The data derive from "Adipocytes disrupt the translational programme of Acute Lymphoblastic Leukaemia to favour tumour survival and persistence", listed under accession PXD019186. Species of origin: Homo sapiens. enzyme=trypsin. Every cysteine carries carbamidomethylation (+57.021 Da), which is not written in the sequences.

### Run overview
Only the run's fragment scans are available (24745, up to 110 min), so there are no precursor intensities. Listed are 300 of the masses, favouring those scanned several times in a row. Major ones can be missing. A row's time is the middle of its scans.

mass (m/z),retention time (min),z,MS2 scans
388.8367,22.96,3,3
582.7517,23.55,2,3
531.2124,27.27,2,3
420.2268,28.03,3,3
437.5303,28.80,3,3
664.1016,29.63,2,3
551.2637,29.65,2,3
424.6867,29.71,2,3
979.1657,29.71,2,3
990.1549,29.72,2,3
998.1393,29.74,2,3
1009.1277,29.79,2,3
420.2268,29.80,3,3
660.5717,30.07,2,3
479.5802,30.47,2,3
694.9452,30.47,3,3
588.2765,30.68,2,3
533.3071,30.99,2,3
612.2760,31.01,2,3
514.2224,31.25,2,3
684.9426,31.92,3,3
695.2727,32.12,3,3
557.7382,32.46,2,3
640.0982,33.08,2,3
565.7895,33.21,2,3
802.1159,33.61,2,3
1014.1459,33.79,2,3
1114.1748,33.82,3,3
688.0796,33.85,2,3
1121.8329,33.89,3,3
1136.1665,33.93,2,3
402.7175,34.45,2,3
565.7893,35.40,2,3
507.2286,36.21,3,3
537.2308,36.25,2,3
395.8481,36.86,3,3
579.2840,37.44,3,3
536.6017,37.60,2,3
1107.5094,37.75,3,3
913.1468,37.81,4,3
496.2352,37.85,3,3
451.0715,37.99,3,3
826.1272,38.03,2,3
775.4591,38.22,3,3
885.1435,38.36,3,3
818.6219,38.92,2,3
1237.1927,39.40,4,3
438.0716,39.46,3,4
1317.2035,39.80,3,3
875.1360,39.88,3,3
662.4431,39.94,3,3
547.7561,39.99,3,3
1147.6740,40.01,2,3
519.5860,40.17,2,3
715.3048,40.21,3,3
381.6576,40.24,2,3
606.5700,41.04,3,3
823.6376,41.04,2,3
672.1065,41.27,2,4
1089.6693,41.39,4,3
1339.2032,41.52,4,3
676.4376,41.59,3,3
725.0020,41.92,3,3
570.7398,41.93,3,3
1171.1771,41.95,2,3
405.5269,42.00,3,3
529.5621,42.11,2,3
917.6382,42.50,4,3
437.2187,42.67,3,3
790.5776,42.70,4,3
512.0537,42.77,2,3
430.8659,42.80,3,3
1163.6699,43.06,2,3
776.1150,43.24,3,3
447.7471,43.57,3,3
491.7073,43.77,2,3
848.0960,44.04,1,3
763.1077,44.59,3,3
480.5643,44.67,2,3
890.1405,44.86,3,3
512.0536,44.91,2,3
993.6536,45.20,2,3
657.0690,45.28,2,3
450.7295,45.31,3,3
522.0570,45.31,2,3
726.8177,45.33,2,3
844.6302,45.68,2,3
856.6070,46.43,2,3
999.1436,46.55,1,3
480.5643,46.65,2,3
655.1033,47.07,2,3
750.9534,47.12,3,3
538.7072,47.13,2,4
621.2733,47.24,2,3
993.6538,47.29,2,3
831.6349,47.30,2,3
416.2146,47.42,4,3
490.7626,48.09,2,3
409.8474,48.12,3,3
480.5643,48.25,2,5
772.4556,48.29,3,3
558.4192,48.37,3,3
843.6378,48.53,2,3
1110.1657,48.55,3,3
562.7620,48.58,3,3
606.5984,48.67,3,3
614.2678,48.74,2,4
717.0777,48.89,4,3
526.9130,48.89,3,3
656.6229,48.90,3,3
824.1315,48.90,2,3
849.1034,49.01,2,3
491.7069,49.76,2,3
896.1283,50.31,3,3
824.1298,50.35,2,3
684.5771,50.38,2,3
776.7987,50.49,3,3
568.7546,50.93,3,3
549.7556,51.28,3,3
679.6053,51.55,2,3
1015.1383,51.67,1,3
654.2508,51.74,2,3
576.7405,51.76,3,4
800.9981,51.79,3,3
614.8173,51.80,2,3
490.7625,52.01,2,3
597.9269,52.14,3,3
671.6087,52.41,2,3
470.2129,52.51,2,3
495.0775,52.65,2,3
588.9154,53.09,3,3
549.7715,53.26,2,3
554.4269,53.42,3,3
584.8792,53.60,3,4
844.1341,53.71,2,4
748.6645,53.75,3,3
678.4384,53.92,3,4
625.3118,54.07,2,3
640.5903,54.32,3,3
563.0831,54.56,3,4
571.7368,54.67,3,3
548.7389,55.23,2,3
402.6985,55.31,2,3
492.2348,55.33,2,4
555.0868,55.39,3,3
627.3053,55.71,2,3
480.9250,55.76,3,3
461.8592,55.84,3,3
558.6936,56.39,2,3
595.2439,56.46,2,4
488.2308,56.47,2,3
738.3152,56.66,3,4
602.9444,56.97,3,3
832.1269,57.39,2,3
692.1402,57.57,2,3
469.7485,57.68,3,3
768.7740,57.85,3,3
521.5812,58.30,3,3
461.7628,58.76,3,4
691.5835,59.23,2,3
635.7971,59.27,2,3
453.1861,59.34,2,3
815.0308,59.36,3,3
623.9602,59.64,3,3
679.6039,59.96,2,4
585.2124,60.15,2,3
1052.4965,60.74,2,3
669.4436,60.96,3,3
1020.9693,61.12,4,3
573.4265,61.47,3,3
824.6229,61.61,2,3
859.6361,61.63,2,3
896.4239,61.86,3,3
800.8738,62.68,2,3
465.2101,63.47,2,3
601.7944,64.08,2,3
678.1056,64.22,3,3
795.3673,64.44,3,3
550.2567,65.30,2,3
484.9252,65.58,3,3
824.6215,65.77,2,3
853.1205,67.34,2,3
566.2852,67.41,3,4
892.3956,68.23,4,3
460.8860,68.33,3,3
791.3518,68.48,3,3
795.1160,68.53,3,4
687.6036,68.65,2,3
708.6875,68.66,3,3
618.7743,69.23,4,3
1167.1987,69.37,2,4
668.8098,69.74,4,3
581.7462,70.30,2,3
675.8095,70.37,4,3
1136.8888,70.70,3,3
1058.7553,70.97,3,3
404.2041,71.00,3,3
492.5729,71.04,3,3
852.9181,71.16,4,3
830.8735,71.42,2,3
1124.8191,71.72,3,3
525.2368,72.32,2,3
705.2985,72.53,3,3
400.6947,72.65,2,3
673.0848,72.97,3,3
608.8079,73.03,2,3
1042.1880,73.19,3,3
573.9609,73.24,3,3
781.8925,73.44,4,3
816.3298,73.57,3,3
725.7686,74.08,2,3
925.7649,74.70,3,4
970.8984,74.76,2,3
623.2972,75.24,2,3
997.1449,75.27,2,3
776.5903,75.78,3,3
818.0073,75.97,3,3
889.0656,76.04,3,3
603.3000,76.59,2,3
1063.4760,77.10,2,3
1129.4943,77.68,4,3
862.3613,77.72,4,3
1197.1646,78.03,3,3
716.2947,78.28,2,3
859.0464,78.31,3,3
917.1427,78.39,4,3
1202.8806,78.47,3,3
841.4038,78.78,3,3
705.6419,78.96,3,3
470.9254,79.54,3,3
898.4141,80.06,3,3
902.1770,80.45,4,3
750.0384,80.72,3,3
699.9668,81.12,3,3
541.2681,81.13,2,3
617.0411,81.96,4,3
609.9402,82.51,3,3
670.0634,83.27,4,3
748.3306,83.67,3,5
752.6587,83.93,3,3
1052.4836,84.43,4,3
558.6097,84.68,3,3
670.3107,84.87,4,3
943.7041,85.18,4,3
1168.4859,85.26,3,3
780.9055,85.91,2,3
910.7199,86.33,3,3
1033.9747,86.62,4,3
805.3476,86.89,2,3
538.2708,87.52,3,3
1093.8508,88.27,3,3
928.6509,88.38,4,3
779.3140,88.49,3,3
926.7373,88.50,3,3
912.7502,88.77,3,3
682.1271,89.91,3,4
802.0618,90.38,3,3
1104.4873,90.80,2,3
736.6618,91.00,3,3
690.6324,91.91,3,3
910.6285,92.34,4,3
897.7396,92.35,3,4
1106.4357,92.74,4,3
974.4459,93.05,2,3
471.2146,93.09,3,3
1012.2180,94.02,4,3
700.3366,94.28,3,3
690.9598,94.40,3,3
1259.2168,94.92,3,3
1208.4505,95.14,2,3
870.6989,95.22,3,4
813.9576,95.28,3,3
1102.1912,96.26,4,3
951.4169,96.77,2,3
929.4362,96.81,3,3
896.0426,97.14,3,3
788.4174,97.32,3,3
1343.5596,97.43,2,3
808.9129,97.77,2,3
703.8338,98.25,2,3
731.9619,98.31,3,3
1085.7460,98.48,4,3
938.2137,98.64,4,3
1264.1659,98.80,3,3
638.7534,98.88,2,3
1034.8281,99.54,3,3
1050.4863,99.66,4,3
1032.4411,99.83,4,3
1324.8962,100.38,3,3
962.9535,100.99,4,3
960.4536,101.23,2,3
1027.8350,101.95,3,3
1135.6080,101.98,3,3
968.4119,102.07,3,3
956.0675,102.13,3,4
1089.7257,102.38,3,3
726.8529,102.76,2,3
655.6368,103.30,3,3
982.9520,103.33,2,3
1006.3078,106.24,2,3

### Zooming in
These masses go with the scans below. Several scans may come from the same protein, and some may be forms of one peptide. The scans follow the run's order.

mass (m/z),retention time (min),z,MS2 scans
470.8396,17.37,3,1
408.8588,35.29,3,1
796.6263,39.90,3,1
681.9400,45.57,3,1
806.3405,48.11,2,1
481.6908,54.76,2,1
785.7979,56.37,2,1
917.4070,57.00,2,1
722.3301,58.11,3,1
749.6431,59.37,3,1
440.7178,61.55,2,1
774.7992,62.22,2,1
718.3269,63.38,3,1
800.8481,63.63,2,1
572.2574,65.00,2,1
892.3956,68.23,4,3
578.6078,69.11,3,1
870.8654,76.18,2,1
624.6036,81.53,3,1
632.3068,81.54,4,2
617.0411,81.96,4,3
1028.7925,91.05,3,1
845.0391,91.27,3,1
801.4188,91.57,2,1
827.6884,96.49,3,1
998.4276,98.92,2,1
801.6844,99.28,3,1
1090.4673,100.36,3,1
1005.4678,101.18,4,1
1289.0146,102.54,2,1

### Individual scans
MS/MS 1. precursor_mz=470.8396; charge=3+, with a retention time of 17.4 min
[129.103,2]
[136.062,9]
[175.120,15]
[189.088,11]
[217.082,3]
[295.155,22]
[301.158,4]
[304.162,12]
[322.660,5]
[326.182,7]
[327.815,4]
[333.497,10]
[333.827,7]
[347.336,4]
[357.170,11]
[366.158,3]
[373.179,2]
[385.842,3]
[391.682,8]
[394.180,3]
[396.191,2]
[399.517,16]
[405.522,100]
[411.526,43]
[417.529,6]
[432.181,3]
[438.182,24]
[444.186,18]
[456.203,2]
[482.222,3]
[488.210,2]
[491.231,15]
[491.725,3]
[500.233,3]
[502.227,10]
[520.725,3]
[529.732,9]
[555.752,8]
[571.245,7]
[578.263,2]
Call: SEDRRS[+79.9663]S[+79.9663]EER (confidence 0.95)
Labelled peaks: 175.120: y1, 189.088: a2, 217.082: b2, 304.162: y2, 322.660: b5^2, 357.170: b6-H3PO4^2, 438.182: precursor-H3PO4^3, 488.210: b4, 502.227: y4-H3PO4

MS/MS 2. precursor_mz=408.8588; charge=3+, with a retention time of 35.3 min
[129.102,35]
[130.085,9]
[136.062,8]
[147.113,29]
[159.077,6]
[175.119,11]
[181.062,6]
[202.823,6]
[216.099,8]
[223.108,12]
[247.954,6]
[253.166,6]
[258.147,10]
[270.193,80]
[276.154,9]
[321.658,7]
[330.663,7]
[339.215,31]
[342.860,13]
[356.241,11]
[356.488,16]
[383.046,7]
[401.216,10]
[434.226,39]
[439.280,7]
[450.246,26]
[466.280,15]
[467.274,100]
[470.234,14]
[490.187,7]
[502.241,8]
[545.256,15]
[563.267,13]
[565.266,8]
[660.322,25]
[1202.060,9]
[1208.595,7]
Call: RLS[+79.9663]QPESAEK (confidence 0.99)
Labelled peaks: 129.102: y1-H2O, 130.085: y1-NH3, 147.113: y1, 159.077: internal SA, 253.166: b2-NH3, 258.147: y2-H2O, 270.193: b2, 276.154: y2, 321.658: y6-H2O^2, 330.663: y6^2, 339.215: b3-H3PO4, 434.226: y4, 467.274: b4-H3PO4, 545.256: y5-H2O, 563.267: y5, 660.322: y6

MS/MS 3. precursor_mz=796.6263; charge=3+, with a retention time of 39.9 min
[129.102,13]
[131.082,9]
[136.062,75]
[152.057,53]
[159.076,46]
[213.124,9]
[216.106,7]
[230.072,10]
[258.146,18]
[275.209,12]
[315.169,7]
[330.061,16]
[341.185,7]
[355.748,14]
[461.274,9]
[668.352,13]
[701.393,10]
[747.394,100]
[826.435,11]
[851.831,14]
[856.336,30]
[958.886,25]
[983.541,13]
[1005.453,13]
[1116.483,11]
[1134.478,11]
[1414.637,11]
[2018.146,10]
Call: TGVTSTS[+79.9663]DS[+79.9663]EEEGDDQEGEKK (confidence 0.15); TGVTS[+79.9663]TS[+79.9663]DSEEEGDDQEGEKK (confidence 0.10); TGVTS[+79.9663]TSDS[+79.9663]EEEGDDQEGEKK (confidence 0.10); TGVTST[+79.9663]S[+79.9663]DSEEEGDDQEGEKK (confidence 0.10)
The site of the modification is ambiguous.
Labelled peaks (top candidate): 129.102: y1-H2O, 131.082: a2, 159.076: b2, 258.146: b3, 275.209: y2, 315.169: internal GEK, 341.185: b4-H2O, 461.274: y4, 1005.453: y9, 1116.483: y10-H2O, 1134.478: y10

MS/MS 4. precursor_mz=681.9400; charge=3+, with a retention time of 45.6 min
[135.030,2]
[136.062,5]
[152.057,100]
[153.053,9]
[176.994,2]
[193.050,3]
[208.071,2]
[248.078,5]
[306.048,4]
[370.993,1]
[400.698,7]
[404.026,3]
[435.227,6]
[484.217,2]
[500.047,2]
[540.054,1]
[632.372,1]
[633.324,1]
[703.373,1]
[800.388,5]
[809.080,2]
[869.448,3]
Call: TS[+79.9663]SKESS[+79.9663]PIPS[+79.9663]PTSDRK (confidence 0.10); TSS[+79.9663]KESS[+79.9663]PIPS[+79.9663]PTSDRK (confidence 0.10); T[+79.9663]SSKESS[+79.9663]PIPS[+79.9663]PTSDRK (confidence 0.10); TSSKES[+79.9663]S[+79.9663]PIPS[+79.9663]PTSDRK (confidence 0.10)
The site of the modification is ambiguous.
Labelled peaks (top candidate): 435.227: y8-H3PO4^2, 484.217: y8^2, 703.373: y6, 869.448: y8-H3PO4

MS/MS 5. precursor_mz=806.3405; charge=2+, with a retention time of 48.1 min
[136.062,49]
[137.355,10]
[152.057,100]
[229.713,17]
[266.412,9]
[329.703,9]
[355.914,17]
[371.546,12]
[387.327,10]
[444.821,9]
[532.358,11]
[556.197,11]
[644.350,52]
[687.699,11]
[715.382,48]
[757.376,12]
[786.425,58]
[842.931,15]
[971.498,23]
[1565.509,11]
Call: not identified

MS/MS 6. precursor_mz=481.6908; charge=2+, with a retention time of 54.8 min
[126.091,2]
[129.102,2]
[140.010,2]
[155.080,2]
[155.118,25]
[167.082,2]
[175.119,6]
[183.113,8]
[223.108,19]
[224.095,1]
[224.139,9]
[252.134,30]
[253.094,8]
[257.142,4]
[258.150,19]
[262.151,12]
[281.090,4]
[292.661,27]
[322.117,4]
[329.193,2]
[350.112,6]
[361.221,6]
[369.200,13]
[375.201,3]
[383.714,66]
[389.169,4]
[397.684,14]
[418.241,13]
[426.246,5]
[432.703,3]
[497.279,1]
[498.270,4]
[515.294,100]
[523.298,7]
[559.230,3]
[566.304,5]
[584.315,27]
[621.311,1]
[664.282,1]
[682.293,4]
Call: S[+79.9663]LS[+79.9663]PGVSR (confidence 0.99)
Labelled peaks: 140.010: a1, 155.080: internal PG, 175.119: y1, 183.113: b2-H3PO4, 253.094: a2, 258.150: y5^2, 262.151: y2, 281.090: b2, 292.661: y6-H3PO4^2, 350.112: b3-H3PO4, 361.221: y3, 418.241: y4, 432.703: precursor-H3PO4^2, 497.279: y5-H2O, 498.270: y5-NH3, 515.294: y5, 584.315: y6-H3PO4, 664.282: y6-H2O, 682.293: y6

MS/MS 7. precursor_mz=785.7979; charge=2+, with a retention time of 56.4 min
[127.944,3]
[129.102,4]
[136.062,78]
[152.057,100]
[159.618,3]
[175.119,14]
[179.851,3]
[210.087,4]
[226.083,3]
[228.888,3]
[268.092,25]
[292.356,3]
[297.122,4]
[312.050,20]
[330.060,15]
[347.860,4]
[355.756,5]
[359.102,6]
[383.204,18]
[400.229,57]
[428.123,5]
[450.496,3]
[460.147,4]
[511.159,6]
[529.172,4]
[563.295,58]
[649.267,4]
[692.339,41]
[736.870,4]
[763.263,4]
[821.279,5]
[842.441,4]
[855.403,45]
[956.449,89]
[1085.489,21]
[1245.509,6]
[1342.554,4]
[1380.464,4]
Call: AS[+79.9663]SCETYEYPQR (confidence 0.55); ASS[+79.9663]CETYEYPQR (confidence 0.40)
The site of the modification is ambiguous.
Labelled peaks (top candidate): 175.119: y1, 383.204: y3-NH3, 400.229: y3, 563.295: y4, 692.339: y5, 855.403: y6, 956.449: y7, 1085.489: y8, 1245.509: y9

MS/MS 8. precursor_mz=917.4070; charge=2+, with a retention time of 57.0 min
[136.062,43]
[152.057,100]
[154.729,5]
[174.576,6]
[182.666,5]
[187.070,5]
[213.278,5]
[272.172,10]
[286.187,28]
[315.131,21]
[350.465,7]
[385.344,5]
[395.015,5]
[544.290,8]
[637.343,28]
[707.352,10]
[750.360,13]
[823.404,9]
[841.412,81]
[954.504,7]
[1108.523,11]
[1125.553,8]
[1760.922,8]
Call: GEQVS[+79.9663]QNGLPAEQGSPR (confidence 0.90)
Labelled peaks: 187.070: b2, 272.172: y2, 315.131: b3, 544.290: y5, 823.404: y8-H2O, 841.412: y8, 954.504: y9, 1108.523: y11-NH3, 1125.553: y11

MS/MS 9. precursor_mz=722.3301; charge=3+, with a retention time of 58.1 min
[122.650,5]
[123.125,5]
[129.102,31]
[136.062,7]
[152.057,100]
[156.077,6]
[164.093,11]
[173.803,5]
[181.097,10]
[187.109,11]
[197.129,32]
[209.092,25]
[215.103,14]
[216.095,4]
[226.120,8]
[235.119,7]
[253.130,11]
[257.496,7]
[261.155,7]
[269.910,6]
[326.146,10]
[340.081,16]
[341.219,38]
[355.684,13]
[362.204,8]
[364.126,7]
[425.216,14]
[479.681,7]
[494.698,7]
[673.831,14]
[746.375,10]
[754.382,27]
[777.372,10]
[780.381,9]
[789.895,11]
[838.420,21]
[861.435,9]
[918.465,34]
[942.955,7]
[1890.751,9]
Call: LT[+79.9663]PVS[+79.9663]PVQHQGATVNNTNK (confidence 0.90)
Labelled peaks: 129.102: y1-H2O, 197.129: b2-H3PO4, 261.155: y2, 362.204: y3, 364.126: internal PVS[+79.9663], 754.382: y14^2, 838.420: y16-H3PO4^2, 861.435: y8, 918.465: y9

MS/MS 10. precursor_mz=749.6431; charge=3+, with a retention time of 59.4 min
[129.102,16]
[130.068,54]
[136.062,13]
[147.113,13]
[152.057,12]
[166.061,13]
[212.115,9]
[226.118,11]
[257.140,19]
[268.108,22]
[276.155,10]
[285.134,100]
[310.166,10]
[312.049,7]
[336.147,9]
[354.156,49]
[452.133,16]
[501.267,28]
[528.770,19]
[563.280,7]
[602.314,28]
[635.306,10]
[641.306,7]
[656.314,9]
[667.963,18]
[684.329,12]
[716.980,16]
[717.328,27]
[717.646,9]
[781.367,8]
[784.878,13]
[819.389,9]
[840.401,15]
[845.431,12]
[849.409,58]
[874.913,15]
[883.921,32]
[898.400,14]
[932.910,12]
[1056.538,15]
Call: FHS[+79.9663]PSTTWS[+79.9663]PNKDTPQEK (confidence 0.99)
Labelled peaks: 129.102: y1-H2O, 130.068: y2-NH3^2, 147.113: y1, 226.118: internal PQ, 257.140: a2, 276.155: y2, 285.134: b2, 354.156: b3-H3PO4, 452.133: b3, 501.267: y4, 528.770: y9^2, 563.280: y10-H3PO4^2, 602.314: y5, 656.314: y11-H3PO4^2, 716.980: precursor-H3PO4^3, 845.431: y7, 849.409: y15-H3PO4^2, 898.400: y15^2, 932.910: y16-H3PO4^2, 1056.538: y9

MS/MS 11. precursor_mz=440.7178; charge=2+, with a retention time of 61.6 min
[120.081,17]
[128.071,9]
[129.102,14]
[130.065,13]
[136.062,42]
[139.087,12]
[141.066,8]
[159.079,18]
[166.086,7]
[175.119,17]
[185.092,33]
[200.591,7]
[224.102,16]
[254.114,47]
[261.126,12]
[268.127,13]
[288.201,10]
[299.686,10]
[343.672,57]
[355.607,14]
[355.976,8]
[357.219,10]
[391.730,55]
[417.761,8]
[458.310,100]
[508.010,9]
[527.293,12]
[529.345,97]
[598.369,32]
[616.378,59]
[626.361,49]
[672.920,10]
Call: S[+79.9663]PSAGILR (confidence 0.98)
Labelled peaks: 175.119: y1, 185.092: internal PS, 254.114: b3-H3PO4, 288.201: y2, 299.686: y6-H2O^2, 357.219: y7^2, 391.730: precursor-H3PO4^2, 458.310: y4, 529.345: y5, 598.369: y6-H2O, 616.378: y6

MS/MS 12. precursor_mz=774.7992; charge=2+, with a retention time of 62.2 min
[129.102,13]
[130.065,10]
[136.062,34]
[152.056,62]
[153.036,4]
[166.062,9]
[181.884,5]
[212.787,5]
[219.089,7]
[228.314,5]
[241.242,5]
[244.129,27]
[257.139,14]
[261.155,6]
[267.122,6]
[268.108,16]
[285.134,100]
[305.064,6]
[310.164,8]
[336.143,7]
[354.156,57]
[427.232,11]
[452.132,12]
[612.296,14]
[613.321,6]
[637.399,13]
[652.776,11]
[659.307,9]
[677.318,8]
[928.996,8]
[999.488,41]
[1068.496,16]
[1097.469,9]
Call: FHS[+79.9663]PSTTWS[+79.9663]PNK (confidence 0.60); FHS[+79.9663]PS[+79.9663]TTWSPNK (confidence 0.15); FHS[+79.9663]PSTT[+79.9663]WSPNK (confidence 0.10); FHS[+79.9663]PST[+79.9663]TWSPNK (confidence 0.10)
The site of the modification is ambiguous.
Labelled peaks (top candidate): 129.102: y1-H2O, 244.129: y2-NH3, 257.139: a2, 261.155: y2, 267.122: b2-H2O, 285.134: b2, 305.064: internal HS[+79.9663], 354.156: b3-H3PO4, 427.232: y4-H3PO4, 452.132: b3, 613.321: y5-H3PO4, 999.488: y9-H3PO4, 1097.469: y9

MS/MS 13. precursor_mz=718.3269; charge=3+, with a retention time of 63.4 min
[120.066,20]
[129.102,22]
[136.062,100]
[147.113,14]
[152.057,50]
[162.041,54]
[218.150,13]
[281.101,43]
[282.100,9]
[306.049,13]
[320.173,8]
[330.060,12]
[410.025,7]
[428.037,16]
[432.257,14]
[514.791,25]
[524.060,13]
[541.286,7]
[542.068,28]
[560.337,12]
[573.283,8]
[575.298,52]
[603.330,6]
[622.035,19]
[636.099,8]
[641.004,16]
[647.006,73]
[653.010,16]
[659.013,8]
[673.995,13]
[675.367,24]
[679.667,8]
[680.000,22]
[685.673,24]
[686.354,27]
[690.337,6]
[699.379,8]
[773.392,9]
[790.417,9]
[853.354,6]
Call: RYPSS[+79.9663]ISSS[+79.9663]PQKDLTQAK (confidence 0.35); RYPS[+79.9663]SISSS[+79.9663]PQKDLTQAK (confidence 0.30); RYPSS[+79.9663]ISS[+79.9663]SPQKDLTQAK (confidence 0.10); RYPS[+79.9663]SISS[+79.9663]SPQKDLTQAK (confidence 0.10)
The site of the modification is ambiguous.
Labelled peaks (top candidate): 129.102: y1-H2O, 147.113: y1, 218.150: y2, 320.173: b2, 514.791: y9^2, 560.337: y5, 573.283: b5-H3PO4, 675.367: y6, 685.673: precursor-H3PO4^3, 773.392: b7-H3PO4, 853.354: b7-H2O

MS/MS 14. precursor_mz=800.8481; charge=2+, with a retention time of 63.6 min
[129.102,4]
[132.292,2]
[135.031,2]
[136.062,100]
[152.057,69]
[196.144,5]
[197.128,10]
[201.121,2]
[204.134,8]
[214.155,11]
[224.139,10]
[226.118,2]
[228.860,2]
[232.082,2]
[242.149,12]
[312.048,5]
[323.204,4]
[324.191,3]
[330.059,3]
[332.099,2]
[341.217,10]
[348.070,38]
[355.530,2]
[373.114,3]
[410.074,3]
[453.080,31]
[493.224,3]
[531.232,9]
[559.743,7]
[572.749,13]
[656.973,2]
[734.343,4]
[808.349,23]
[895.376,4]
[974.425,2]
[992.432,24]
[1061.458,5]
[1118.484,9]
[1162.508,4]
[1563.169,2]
Call: QLVTS[+79.9663]PSPMSSSDGK (confidence 0.98)
Labelled peaks: 129.102: y1-H2O, 204.134: y2, 214.155: a2, 224.139: b2-H2O, 242.149: b2, 323.204: b3-H2O, 324.191: b3-NH3, 341.217: b3, 493.224: y5, 531.232: y11-H3PO4^2, 808.349: y8, 895.376: y9, 974.425: y10-H2O, 992.432: y10, 1061.458: y11-H3PO4, 1162.508: y12-H3PO4

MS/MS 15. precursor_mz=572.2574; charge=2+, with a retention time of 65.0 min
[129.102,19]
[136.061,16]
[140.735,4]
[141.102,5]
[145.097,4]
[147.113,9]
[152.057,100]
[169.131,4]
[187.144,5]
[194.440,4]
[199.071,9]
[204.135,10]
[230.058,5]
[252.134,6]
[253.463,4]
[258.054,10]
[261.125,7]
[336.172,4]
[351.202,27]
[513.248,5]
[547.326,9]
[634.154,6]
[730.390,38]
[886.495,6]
Call: ESVNS[+79.9663]PVFGK (confidence 0.98)
Labelled peaks: 129.102: y1-H2O, 147.113: y1, 199.071: b2-H2O, 204.135: y2, 351.202: y3, 547.326: y5, 730.390: y7-H3PO4

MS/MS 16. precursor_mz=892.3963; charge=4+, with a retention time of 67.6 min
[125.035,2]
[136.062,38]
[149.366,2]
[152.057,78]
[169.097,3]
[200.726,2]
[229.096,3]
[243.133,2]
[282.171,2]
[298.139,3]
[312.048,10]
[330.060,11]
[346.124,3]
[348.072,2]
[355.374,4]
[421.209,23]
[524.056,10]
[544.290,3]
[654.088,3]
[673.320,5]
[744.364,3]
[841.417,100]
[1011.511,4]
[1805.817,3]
Call: VS[+79.9663]EEAESQQQWDTSKGEQVSQNGLPAEQGSPR (confidence 0.25); VSEEAESQQQWDTSKGEQVS[+79.9663]QNGLPAEQGSPR (confidence 0.10); VSEEAESQQQWDTS[+79.9663]KGEQVSQNGLPAEQGSPR (confidence 0.10); VSEEAES[+79.9663]QQQWDTSKGEQVSQNGLPAEQGSPR (confidence 0.10)
The site of the modification is ambiguous.
Labelled peaks (top candidate): 169.097: b2-H3PO4, 298.139: b3-H3PO4, 421.209: y8^2, 544.290: y5, 673.320: y6, 744.364: y7, 841.417: y8, 1011.511: y10

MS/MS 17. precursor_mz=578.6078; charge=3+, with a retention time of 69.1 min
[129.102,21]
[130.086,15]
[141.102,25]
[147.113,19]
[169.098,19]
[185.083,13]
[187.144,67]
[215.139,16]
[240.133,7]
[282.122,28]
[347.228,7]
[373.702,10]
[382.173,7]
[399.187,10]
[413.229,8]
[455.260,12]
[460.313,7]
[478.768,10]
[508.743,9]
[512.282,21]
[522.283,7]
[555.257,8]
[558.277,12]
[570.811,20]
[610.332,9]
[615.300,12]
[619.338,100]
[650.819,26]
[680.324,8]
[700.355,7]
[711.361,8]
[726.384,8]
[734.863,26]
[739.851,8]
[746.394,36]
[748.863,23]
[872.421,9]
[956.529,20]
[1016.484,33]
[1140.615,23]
Call: none found

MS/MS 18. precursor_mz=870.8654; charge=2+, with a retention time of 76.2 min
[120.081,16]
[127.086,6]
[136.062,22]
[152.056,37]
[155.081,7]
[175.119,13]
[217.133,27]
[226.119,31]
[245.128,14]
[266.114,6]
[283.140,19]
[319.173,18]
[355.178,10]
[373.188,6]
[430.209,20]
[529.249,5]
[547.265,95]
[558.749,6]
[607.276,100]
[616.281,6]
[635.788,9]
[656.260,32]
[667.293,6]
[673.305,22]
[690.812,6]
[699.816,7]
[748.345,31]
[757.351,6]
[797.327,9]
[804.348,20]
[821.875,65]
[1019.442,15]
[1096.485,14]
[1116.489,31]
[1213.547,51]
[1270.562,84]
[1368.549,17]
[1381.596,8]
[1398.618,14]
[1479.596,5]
Call: FPQGPPSQMGS[+79.9663]PMGSR (confidence 0.99)
Labelled peaks: 120.081: imm(F), 127.086: internal GP-CO, 155.081: internal GP, 175.119: y1, 217.133: a2, 226.119: internal PQ, 245.128: b2, 283.140: internal PQG, 319.173: y3, 355.178: b3-H2O, 373.188: b3, 430.209: b4, 547.265: y5, 558.749: y11-H3PO4^2, 616.281: y6-H3PO4, 635.788: y13-H3PO4^2, 656.260: y12^2, 673.305: y7-H3PO4, 699.816: y14-H3PO4^2, 748.345: y15-H3PO4^2, 797.327: y15^2, 804.348: y8-H3PO4, 821.875: precursor-H3PO4^2, 1019.442: y10-H3PO4, 1096.485: b11-H3PO4, 1116.489: y11-H3PO4, 1213.547: y12-H3PO4, 1270.562: y13-H3PO4, 1368.549: y13, 1381.596: b14-H3PO4, 1398.618: y14-H3PO4

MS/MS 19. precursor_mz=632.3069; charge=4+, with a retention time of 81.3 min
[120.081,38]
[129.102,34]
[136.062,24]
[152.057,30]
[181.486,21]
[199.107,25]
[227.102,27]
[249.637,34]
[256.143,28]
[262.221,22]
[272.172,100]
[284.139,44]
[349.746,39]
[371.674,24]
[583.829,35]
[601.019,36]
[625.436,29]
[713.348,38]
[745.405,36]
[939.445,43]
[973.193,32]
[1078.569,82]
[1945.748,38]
Call: KPSPSESPEPWKPFPAVS[+79.9663]PEPR (confidence 0.60)
Labelled peaks: 120.081: imm(F), 199.107: internal PE-CO, 227.102: internal PE, 249.637: y4^2, 256.143: internal PW-CO, 272.172: y2, 284.139: internal PW, 713.348: b7, 745.405: y13-H3PO4^2, 939.445: b9, 1078.569: y10-H3PO4

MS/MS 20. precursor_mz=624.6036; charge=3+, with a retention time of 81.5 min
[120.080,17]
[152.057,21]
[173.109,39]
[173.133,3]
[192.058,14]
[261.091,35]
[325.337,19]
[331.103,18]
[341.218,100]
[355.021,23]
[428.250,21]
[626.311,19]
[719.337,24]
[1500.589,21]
Call: MEIGDTLS[+79.9663]TAEESSPPK (confidence 0.20); MEIGDTLSTAEES[+79.9663]SPPK (confidence 0.15); MEIGDT[+79.9663]LSTAEESSPPK (confidence 0.10); MEIGDTLST[+79.9663]AEESSPPK (confidence 0.05)
The site of the modification is ambiguous.
Labelled peaks (top candidate): 261.091: b2, 341.218: y3, 428.250: y4, 626.311: y6-H2O

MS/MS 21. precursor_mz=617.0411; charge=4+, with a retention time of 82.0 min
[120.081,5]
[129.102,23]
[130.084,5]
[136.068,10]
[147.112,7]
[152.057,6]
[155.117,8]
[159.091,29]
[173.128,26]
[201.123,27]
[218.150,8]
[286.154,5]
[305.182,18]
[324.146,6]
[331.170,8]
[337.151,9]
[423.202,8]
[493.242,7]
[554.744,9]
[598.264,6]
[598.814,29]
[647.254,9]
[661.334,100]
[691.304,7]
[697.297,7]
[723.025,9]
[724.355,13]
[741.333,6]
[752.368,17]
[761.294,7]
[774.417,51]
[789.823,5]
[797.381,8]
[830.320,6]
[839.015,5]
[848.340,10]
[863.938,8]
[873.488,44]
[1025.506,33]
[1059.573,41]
Call: LSSESHHGGS[+79.9663]PIHWVLPAGMSAK (confidence 0.75); LSS[+79.9663]ESHHGGSPIHWVLPAGMSAK (confidence 0.10); LSSES[+79.9663]HHGGSPIHWVLPAGMSAK (confidence 0.10)
The site of the modification is ambiguous.
Labelled peaks (top candidate): 129.102: y1-H2O, 130.084: y1-NH3, 147.112: y1, 159.091: imm(W), 173.128: a2, 201.123: b2, 218.150: y2, 286.154: internal WV, 305.182: y3, 324.146: internal HW, 331.170: y7^2, 493.242: y5, 598.814: y11^2, 661.334: y7, 774.417: y8, 797.381: b15-H3PO4^2, 863.938: y17-H3PO4^2, 873.488: y9, 1059.573: y10

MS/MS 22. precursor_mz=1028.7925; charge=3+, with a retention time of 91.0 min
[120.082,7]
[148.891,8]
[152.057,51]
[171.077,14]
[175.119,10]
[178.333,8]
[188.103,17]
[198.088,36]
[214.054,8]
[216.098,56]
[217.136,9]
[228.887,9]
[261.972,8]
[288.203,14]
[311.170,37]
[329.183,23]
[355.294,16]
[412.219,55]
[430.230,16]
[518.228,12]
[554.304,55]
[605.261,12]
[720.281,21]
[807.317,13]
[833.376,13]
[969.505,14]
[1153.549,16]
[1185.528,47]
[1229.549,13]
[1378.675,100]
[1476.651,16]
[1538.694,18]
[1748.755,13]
Call: NTITVSPFSGESDICPQDS[+79.9663]STNIHELR (confidence 0.80); NTITVSPFSGESDICPQDSS[+79.9663]TNIHELR (confidence 0.05)
The site of the modification is ambiguous.
Labelled peaks (top candidate): 120.082: imm(F), 175.119: y1, 188.103: a2, 198.088: b2-H2O, 216.098: b2, 288.203: y2, 311.170: b3-H2O, 329.183: b3, 412.219: b4-H2O, 430.230: b4, 554.304: y4, 605.261: internal PFSGES, 969.505: y8, 1153.549: y10-H3PO4, 1229.549: y22-H3PO4^2, 1378.675: y12-H3PO4, 1476.651: y12, 1538.694: y13-H3PO4

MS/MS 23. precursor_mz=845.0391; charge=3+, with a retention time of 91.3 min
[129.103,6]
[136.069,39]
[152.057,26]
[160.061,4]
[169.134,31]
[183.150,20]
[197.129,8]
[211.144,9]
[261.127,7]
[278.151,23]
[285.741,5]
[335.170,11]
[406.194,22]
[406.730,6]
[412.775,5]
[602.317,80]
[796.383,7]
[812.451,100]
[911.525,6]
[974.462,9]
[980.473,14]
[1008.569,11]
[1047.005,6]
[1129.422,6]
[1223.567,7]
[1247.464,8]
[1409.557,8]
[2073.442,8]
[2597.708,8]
Call: T[+79.9663]PPGPPPPDDDEDDPVPLPVSGDK (confidence 0.90)
Labelled peaks: 129.103: y1-H2O, 169.134: internal PV-CO, 183.150: internal PL-CO, 197.129: internal PV, 211.144: internal PL, 278.151: b3-H3PO4, 335.170: b4-H3PO4, 406.194: y4, 406.730: y8^2, 602.317: y6, 812.451: y8, 911.525: y9, 1008.569: y10

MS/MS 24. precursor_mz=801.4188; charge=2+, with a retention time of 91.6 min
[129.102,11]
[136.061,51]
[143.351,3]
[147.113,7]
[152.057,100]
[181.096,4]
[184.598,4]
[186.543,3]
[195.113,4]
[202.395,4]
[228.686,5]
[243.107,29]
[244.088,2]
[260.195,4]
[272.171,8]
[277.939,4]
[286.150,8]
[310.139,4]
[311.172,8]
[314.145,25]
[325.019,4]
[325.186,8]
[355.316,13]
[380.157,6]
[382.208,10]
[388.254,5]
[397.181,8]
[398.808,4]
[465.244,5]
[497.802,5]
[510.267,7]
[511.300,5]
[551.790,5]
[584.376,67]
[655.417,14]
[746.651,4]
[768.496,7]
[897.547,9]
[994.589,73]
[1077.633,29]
Call: AGNALT[+79.9663]PELAPVQIK (confidence 0.99)
Labelled peaks: 129.102: y1-H2O, 147.113: y1, 243.107: b3, 260.195: y2, 286.150: a4, 314.145: b4, 325.186: internal PVQ, 388.254: y3, 497.802: y9^2, 510.267: b6-H3PO4, 584.376: y5, 655.417: y6, 768.496: y7, 897.547: y8, 994.589: y9, 1077.633: y10-H3PO4

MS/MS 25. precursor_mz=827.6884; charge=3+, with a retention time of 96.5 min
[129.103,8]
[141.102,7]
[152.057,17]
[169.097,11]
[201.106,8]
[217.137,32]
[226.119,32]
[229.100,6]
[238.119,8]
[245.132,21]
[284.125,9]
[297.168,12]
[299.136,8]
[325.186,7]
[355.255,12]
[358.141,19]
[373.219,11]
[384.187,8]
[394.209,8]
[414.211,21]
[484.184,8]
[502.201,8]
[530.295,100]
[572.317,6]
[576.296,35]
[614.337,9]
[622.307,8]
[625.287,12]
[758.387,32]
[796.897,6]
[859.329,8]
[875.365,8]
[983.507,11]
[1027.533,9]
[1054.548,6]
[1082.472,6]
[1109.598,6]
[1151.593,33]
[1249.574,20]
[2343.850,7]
Call: no reliable match

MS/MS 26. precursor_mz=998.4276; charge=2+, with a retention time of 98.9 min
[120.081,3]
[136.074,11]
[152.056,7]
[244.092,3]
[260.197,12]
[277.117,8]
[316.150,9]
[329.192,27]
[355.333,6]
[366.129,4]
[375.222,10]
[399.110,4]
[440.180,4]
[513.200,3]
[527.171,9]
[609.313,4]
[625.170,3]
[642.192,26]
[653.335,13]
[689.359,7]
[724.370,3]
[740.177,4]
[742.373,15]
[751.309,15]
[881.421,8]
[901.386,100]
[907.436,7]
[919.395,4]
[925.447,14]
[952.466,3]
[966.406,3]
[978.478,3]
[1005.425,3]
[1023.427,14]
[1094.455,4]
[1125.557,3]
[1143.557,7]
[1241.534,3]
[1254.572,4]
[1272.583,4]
Call: ISDYFEFAGGSAPGTS[+79.9663]PGR (confidence 0.90); ISDYFEFAGGSAPGT[+79.9663]SPGR (confidence 0.05)
The site of the modification is ambiguous.
Labelled peaks (top candidate): 120.081: imm(F), 136.074: imm(Y), 316.150: b3, 329.192: y3, 366.129: internal SDY, 440.180: internal YFE, 513.200: internal SDYF, 653.335: y7-H3PO4, 724.370: y8-H3PO4, 751.309: y7, 925.447: y11-H3PO4, 966.406: y10, 1005.425: y11-H2O, 1023.427: y11, 1094.455: y12, 1143.557: y13-H3PO4, 1241.534: y13, 1272.583: y14-H3PO4

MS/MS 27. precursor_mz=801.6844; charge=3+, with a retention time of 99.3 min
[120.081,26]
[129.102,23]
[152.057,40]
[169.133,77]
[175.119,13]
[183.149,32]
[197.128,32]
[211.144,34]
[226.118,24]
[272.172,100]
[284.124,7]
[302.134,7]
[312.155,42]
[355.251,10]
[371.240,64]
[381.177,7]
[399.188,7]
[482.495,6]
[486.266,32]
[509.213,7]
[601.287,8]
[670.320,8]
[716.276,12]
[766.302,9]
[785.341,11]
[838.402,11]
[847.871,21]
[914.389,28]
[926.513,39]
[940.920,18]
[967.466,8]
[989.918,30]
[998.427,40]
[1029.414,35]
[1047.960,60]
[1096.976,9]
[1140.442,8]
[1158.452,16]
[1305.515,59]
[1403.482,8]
Call: LPVDSVFNKFEDEDS[+79.9663]DDVPR (confidence 0.99)
Labelled peaks: 120.081: imm(F), 169.133: internal PV-CO, 175.119: y1, 183.149: a2, 197.128: internal PV, 211.144: b2, 272.172: y2, 284.124: internal VDS-H2O, 302.134: internal VDS, 312.155: internal PVD, 371.240: y3, 399.188: internal PVDS, 486.266: y4, 601.287: y5, 670.320: y6-H3PO4, 766.302: y12^2, 785.341: y7-H3PO4, 847.871: y14-H3PO4^2, 914.389: y8-H3PO4, 940.920: y16-H3PO4^2, 998.427: y17-H3PO4^2, 1029.414: y9-H3PO4, 1047.960: y18-H3PO4^2, 1158.452: y10-H3PO4, 1305.515: y11-H3PO4

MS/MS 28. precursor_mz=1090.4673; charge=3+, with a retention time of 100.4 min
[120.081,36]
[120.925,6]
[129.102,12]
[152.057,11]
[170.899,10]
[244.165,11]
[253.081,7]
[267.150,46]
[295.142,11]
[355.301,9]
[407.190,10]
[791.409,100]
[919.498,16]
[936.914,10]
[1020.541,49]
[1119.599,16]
Call: unassigned

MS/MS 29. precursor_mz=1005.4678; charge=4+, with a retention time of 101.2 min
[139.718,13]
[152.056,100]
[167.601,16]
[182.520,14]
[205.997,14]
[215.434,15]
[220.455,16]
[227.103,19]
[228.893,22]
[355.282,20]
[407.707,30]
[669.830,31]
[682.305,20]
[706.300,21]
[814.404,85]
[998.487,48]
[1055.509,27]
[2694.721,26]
Call: QSHFPETLGPPSASSPESPVLAAS[+79.9663]PEPWGPSPAASPESR (confidence 0.15); QSHFPETLGPPSASSPES[+79.9663]PVLAASPEPWGPSPAASPESR (confidence 0.15); QSHFPETLGPPSASS[+79.9663]PESPVLAASPEPWGPSPAASPESR (confidence 0.15)
The site of the modification is ambiguous.
Labelled peaks (top candidate): 227.103: internal PE, 407.707: y8^2, 669.830: y13^2, 814.404: y8, 998.487: y10, 1055.509: y11

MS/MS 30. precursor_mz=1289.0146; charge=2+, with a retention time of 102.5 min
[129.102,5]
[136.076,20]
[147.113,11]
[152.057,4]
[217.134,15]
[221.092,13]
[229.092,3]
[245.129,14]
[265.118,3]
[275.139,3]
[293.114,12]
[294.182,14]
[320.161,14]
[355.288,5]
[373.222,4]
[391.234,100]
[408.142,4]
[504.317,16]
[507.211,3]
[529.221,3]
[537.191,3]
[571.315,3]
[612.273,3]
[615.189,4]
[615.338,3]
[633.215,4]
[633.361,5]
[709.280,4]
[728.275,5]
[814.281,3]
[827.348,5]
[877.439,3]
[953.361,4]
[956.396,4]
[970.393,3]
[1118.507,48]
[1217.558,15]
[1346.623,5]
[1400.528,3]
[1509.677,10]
Call: YGVYEDENYEVGS[+79.9663]DDEEIPFK (confidence 0.99)
Labelled peaks: 129.102: y1-H2O, 136.076: imm(Y), 147.113: y1, 217.134: internal PF-CO, 221.092: b2, 245.129: internal PF, 265.118: internal YE-CO, 293.114: internal YE, 294.182: y2, 320.161: b3, 373.222: y3-H2O, 391.234: y3, 408.142: internal YED, 504.317: y4, 507.211: internal VYED, 612.273: b5, 633.361: y5, 709.280: b6-H2O, 877.439: y7, 953.361: b8-NH3, 1118.507: y10-H3PO4, 1217.558: y11-H3PO4, 1346.623: y12-H3PO4, 1509.677: y13-H3PO4

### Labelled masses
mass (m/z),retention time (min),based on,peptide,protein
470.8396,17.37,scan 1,SEDRRS[+79.9663]S[+79.9663]EER,LUC7L2
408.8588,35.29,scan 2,RLS[+79.9663]QPESAEK,ACIN1
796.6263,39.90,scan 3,TGVTSTS[+79.9663]DS[+79.9663]EEEGDDQEGEKK (only a guess),"PSIP1, if the peptide is right"
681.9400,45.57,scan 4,TS[+79.9663]SKESS[+79.9663]PIPS[+79.9663]PTSDRK (only a guess),"SPTBN1, if the peptide is right"
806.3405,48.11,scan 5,unknown,-
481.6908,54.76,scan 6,S[+79.9663]LS[+79.9663]PGVSR,ACIN1
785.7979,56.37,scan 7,AS[+79.9663]SCETYEYPQR (site uncertain),GAB2
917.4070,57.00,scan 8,GEQVS[+79.9663]QNGLPAEQGSPR,SPTBN1
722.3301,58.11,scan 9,LT[+79.9663]PVS[+79.9663]PVQHQGATVNNTNK,RFX7
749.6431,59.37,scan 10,FHS[+79.9663]PSTTWS[+79.9663]PNKDTPQEK,SCAF11
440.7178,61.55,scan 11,S[+79.9663]PSAGILR,CDCA3
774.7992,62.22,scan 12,FHS[+79.9663]PSTTWS[+79.9663]PNK (site uncertain),SCAF11
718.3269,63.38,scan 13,RYPSS[+79.9663]ISSS[+79.9663]PQKDLTQAK (site uncertain),UBAP2L
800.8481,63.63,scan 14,QLVTS[+79.9663]PSPMSSSDGK,RFX7
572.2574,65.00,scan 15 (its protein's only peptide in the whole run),ESVNS[+79.9663]PVFGK,ANKRD26 (rests on one peptide)
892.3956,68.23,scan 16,VS[+79.9663]EEAESQQQWDTSKGEQVSQNGLPAEQGSPR (only a guess),"SPTBN1, if the peptide is right"
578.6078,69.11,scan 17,unknown,-
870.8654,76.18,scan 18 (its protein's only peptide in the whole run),FPQGPPSQMGS[+79.9663]PMGSR,PSPC1 (rests on one peptide)
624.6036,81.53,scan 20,MEIGDTLS[+79.9663]TAEESSPPK (only a guess),"SETD2, if the peptide is right"
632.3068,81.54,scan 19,KPSPSESPEPWKPFPAVS[+79.9663]PEPR (uncertain),"CHAMP1, if the peptide is right"
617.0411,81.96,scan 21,LSSESHHGGS[+79.9663]PIHWVLPAGMSAK (site uncertain),YTHDC1
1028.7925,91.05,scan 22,NTITVSPFSGESDICPQDS[+79.9663]STNIHELR (site uncertain),PNPLA2
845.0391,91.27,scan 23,T[+79.9663]PPGPPPPDDDEDDPVPLPVSGDK,VIRMA
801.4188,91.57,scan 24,AGNALT[+79.9663]PELAPVQIK,TFPT
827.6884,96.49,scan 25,unknown,-
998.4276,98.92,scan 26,ISDYFEFAGGSAPGTS[+79.9663]PGR (site uncertain),TLK2
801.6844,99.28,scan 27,LPVDSVFNKFEDEDS[+79.9663]DDVPR,RBM25
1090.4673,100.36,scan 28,unknown,-
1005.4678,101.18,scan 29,QSHFPETLGPPSASSPESPVLAAS[+79.9663]PEPWGPSPAASPESR (only a guess),"CHAMP1, if the peptide is right"
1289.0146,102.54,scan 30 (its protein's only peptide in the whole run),YGVYEDENYEVGS[+79.9663]DDEEIPFK,RNF113A (rests on one peptide)

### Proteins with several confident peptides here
- Scans 2 and 6: 2 peptides of Apoptotic chromatin condensation inducer in the nucleus (ACIN1, Q9UKV3). These scans cover residues 655-662 and 708-717 of its 1341 residues.
- Scans 9 and 14: 2 peptides of DNA-binding protein RFX7 (RFX7, Q2KHR2). These scans cover residues 375-389 and 1121-1139 of its 1460 residues.
- Scans 10 and 12: 2 peptides of Protein SCAF11 (SCAF11, Q99590). These scans cover residues 794-811 of its 1463 residues.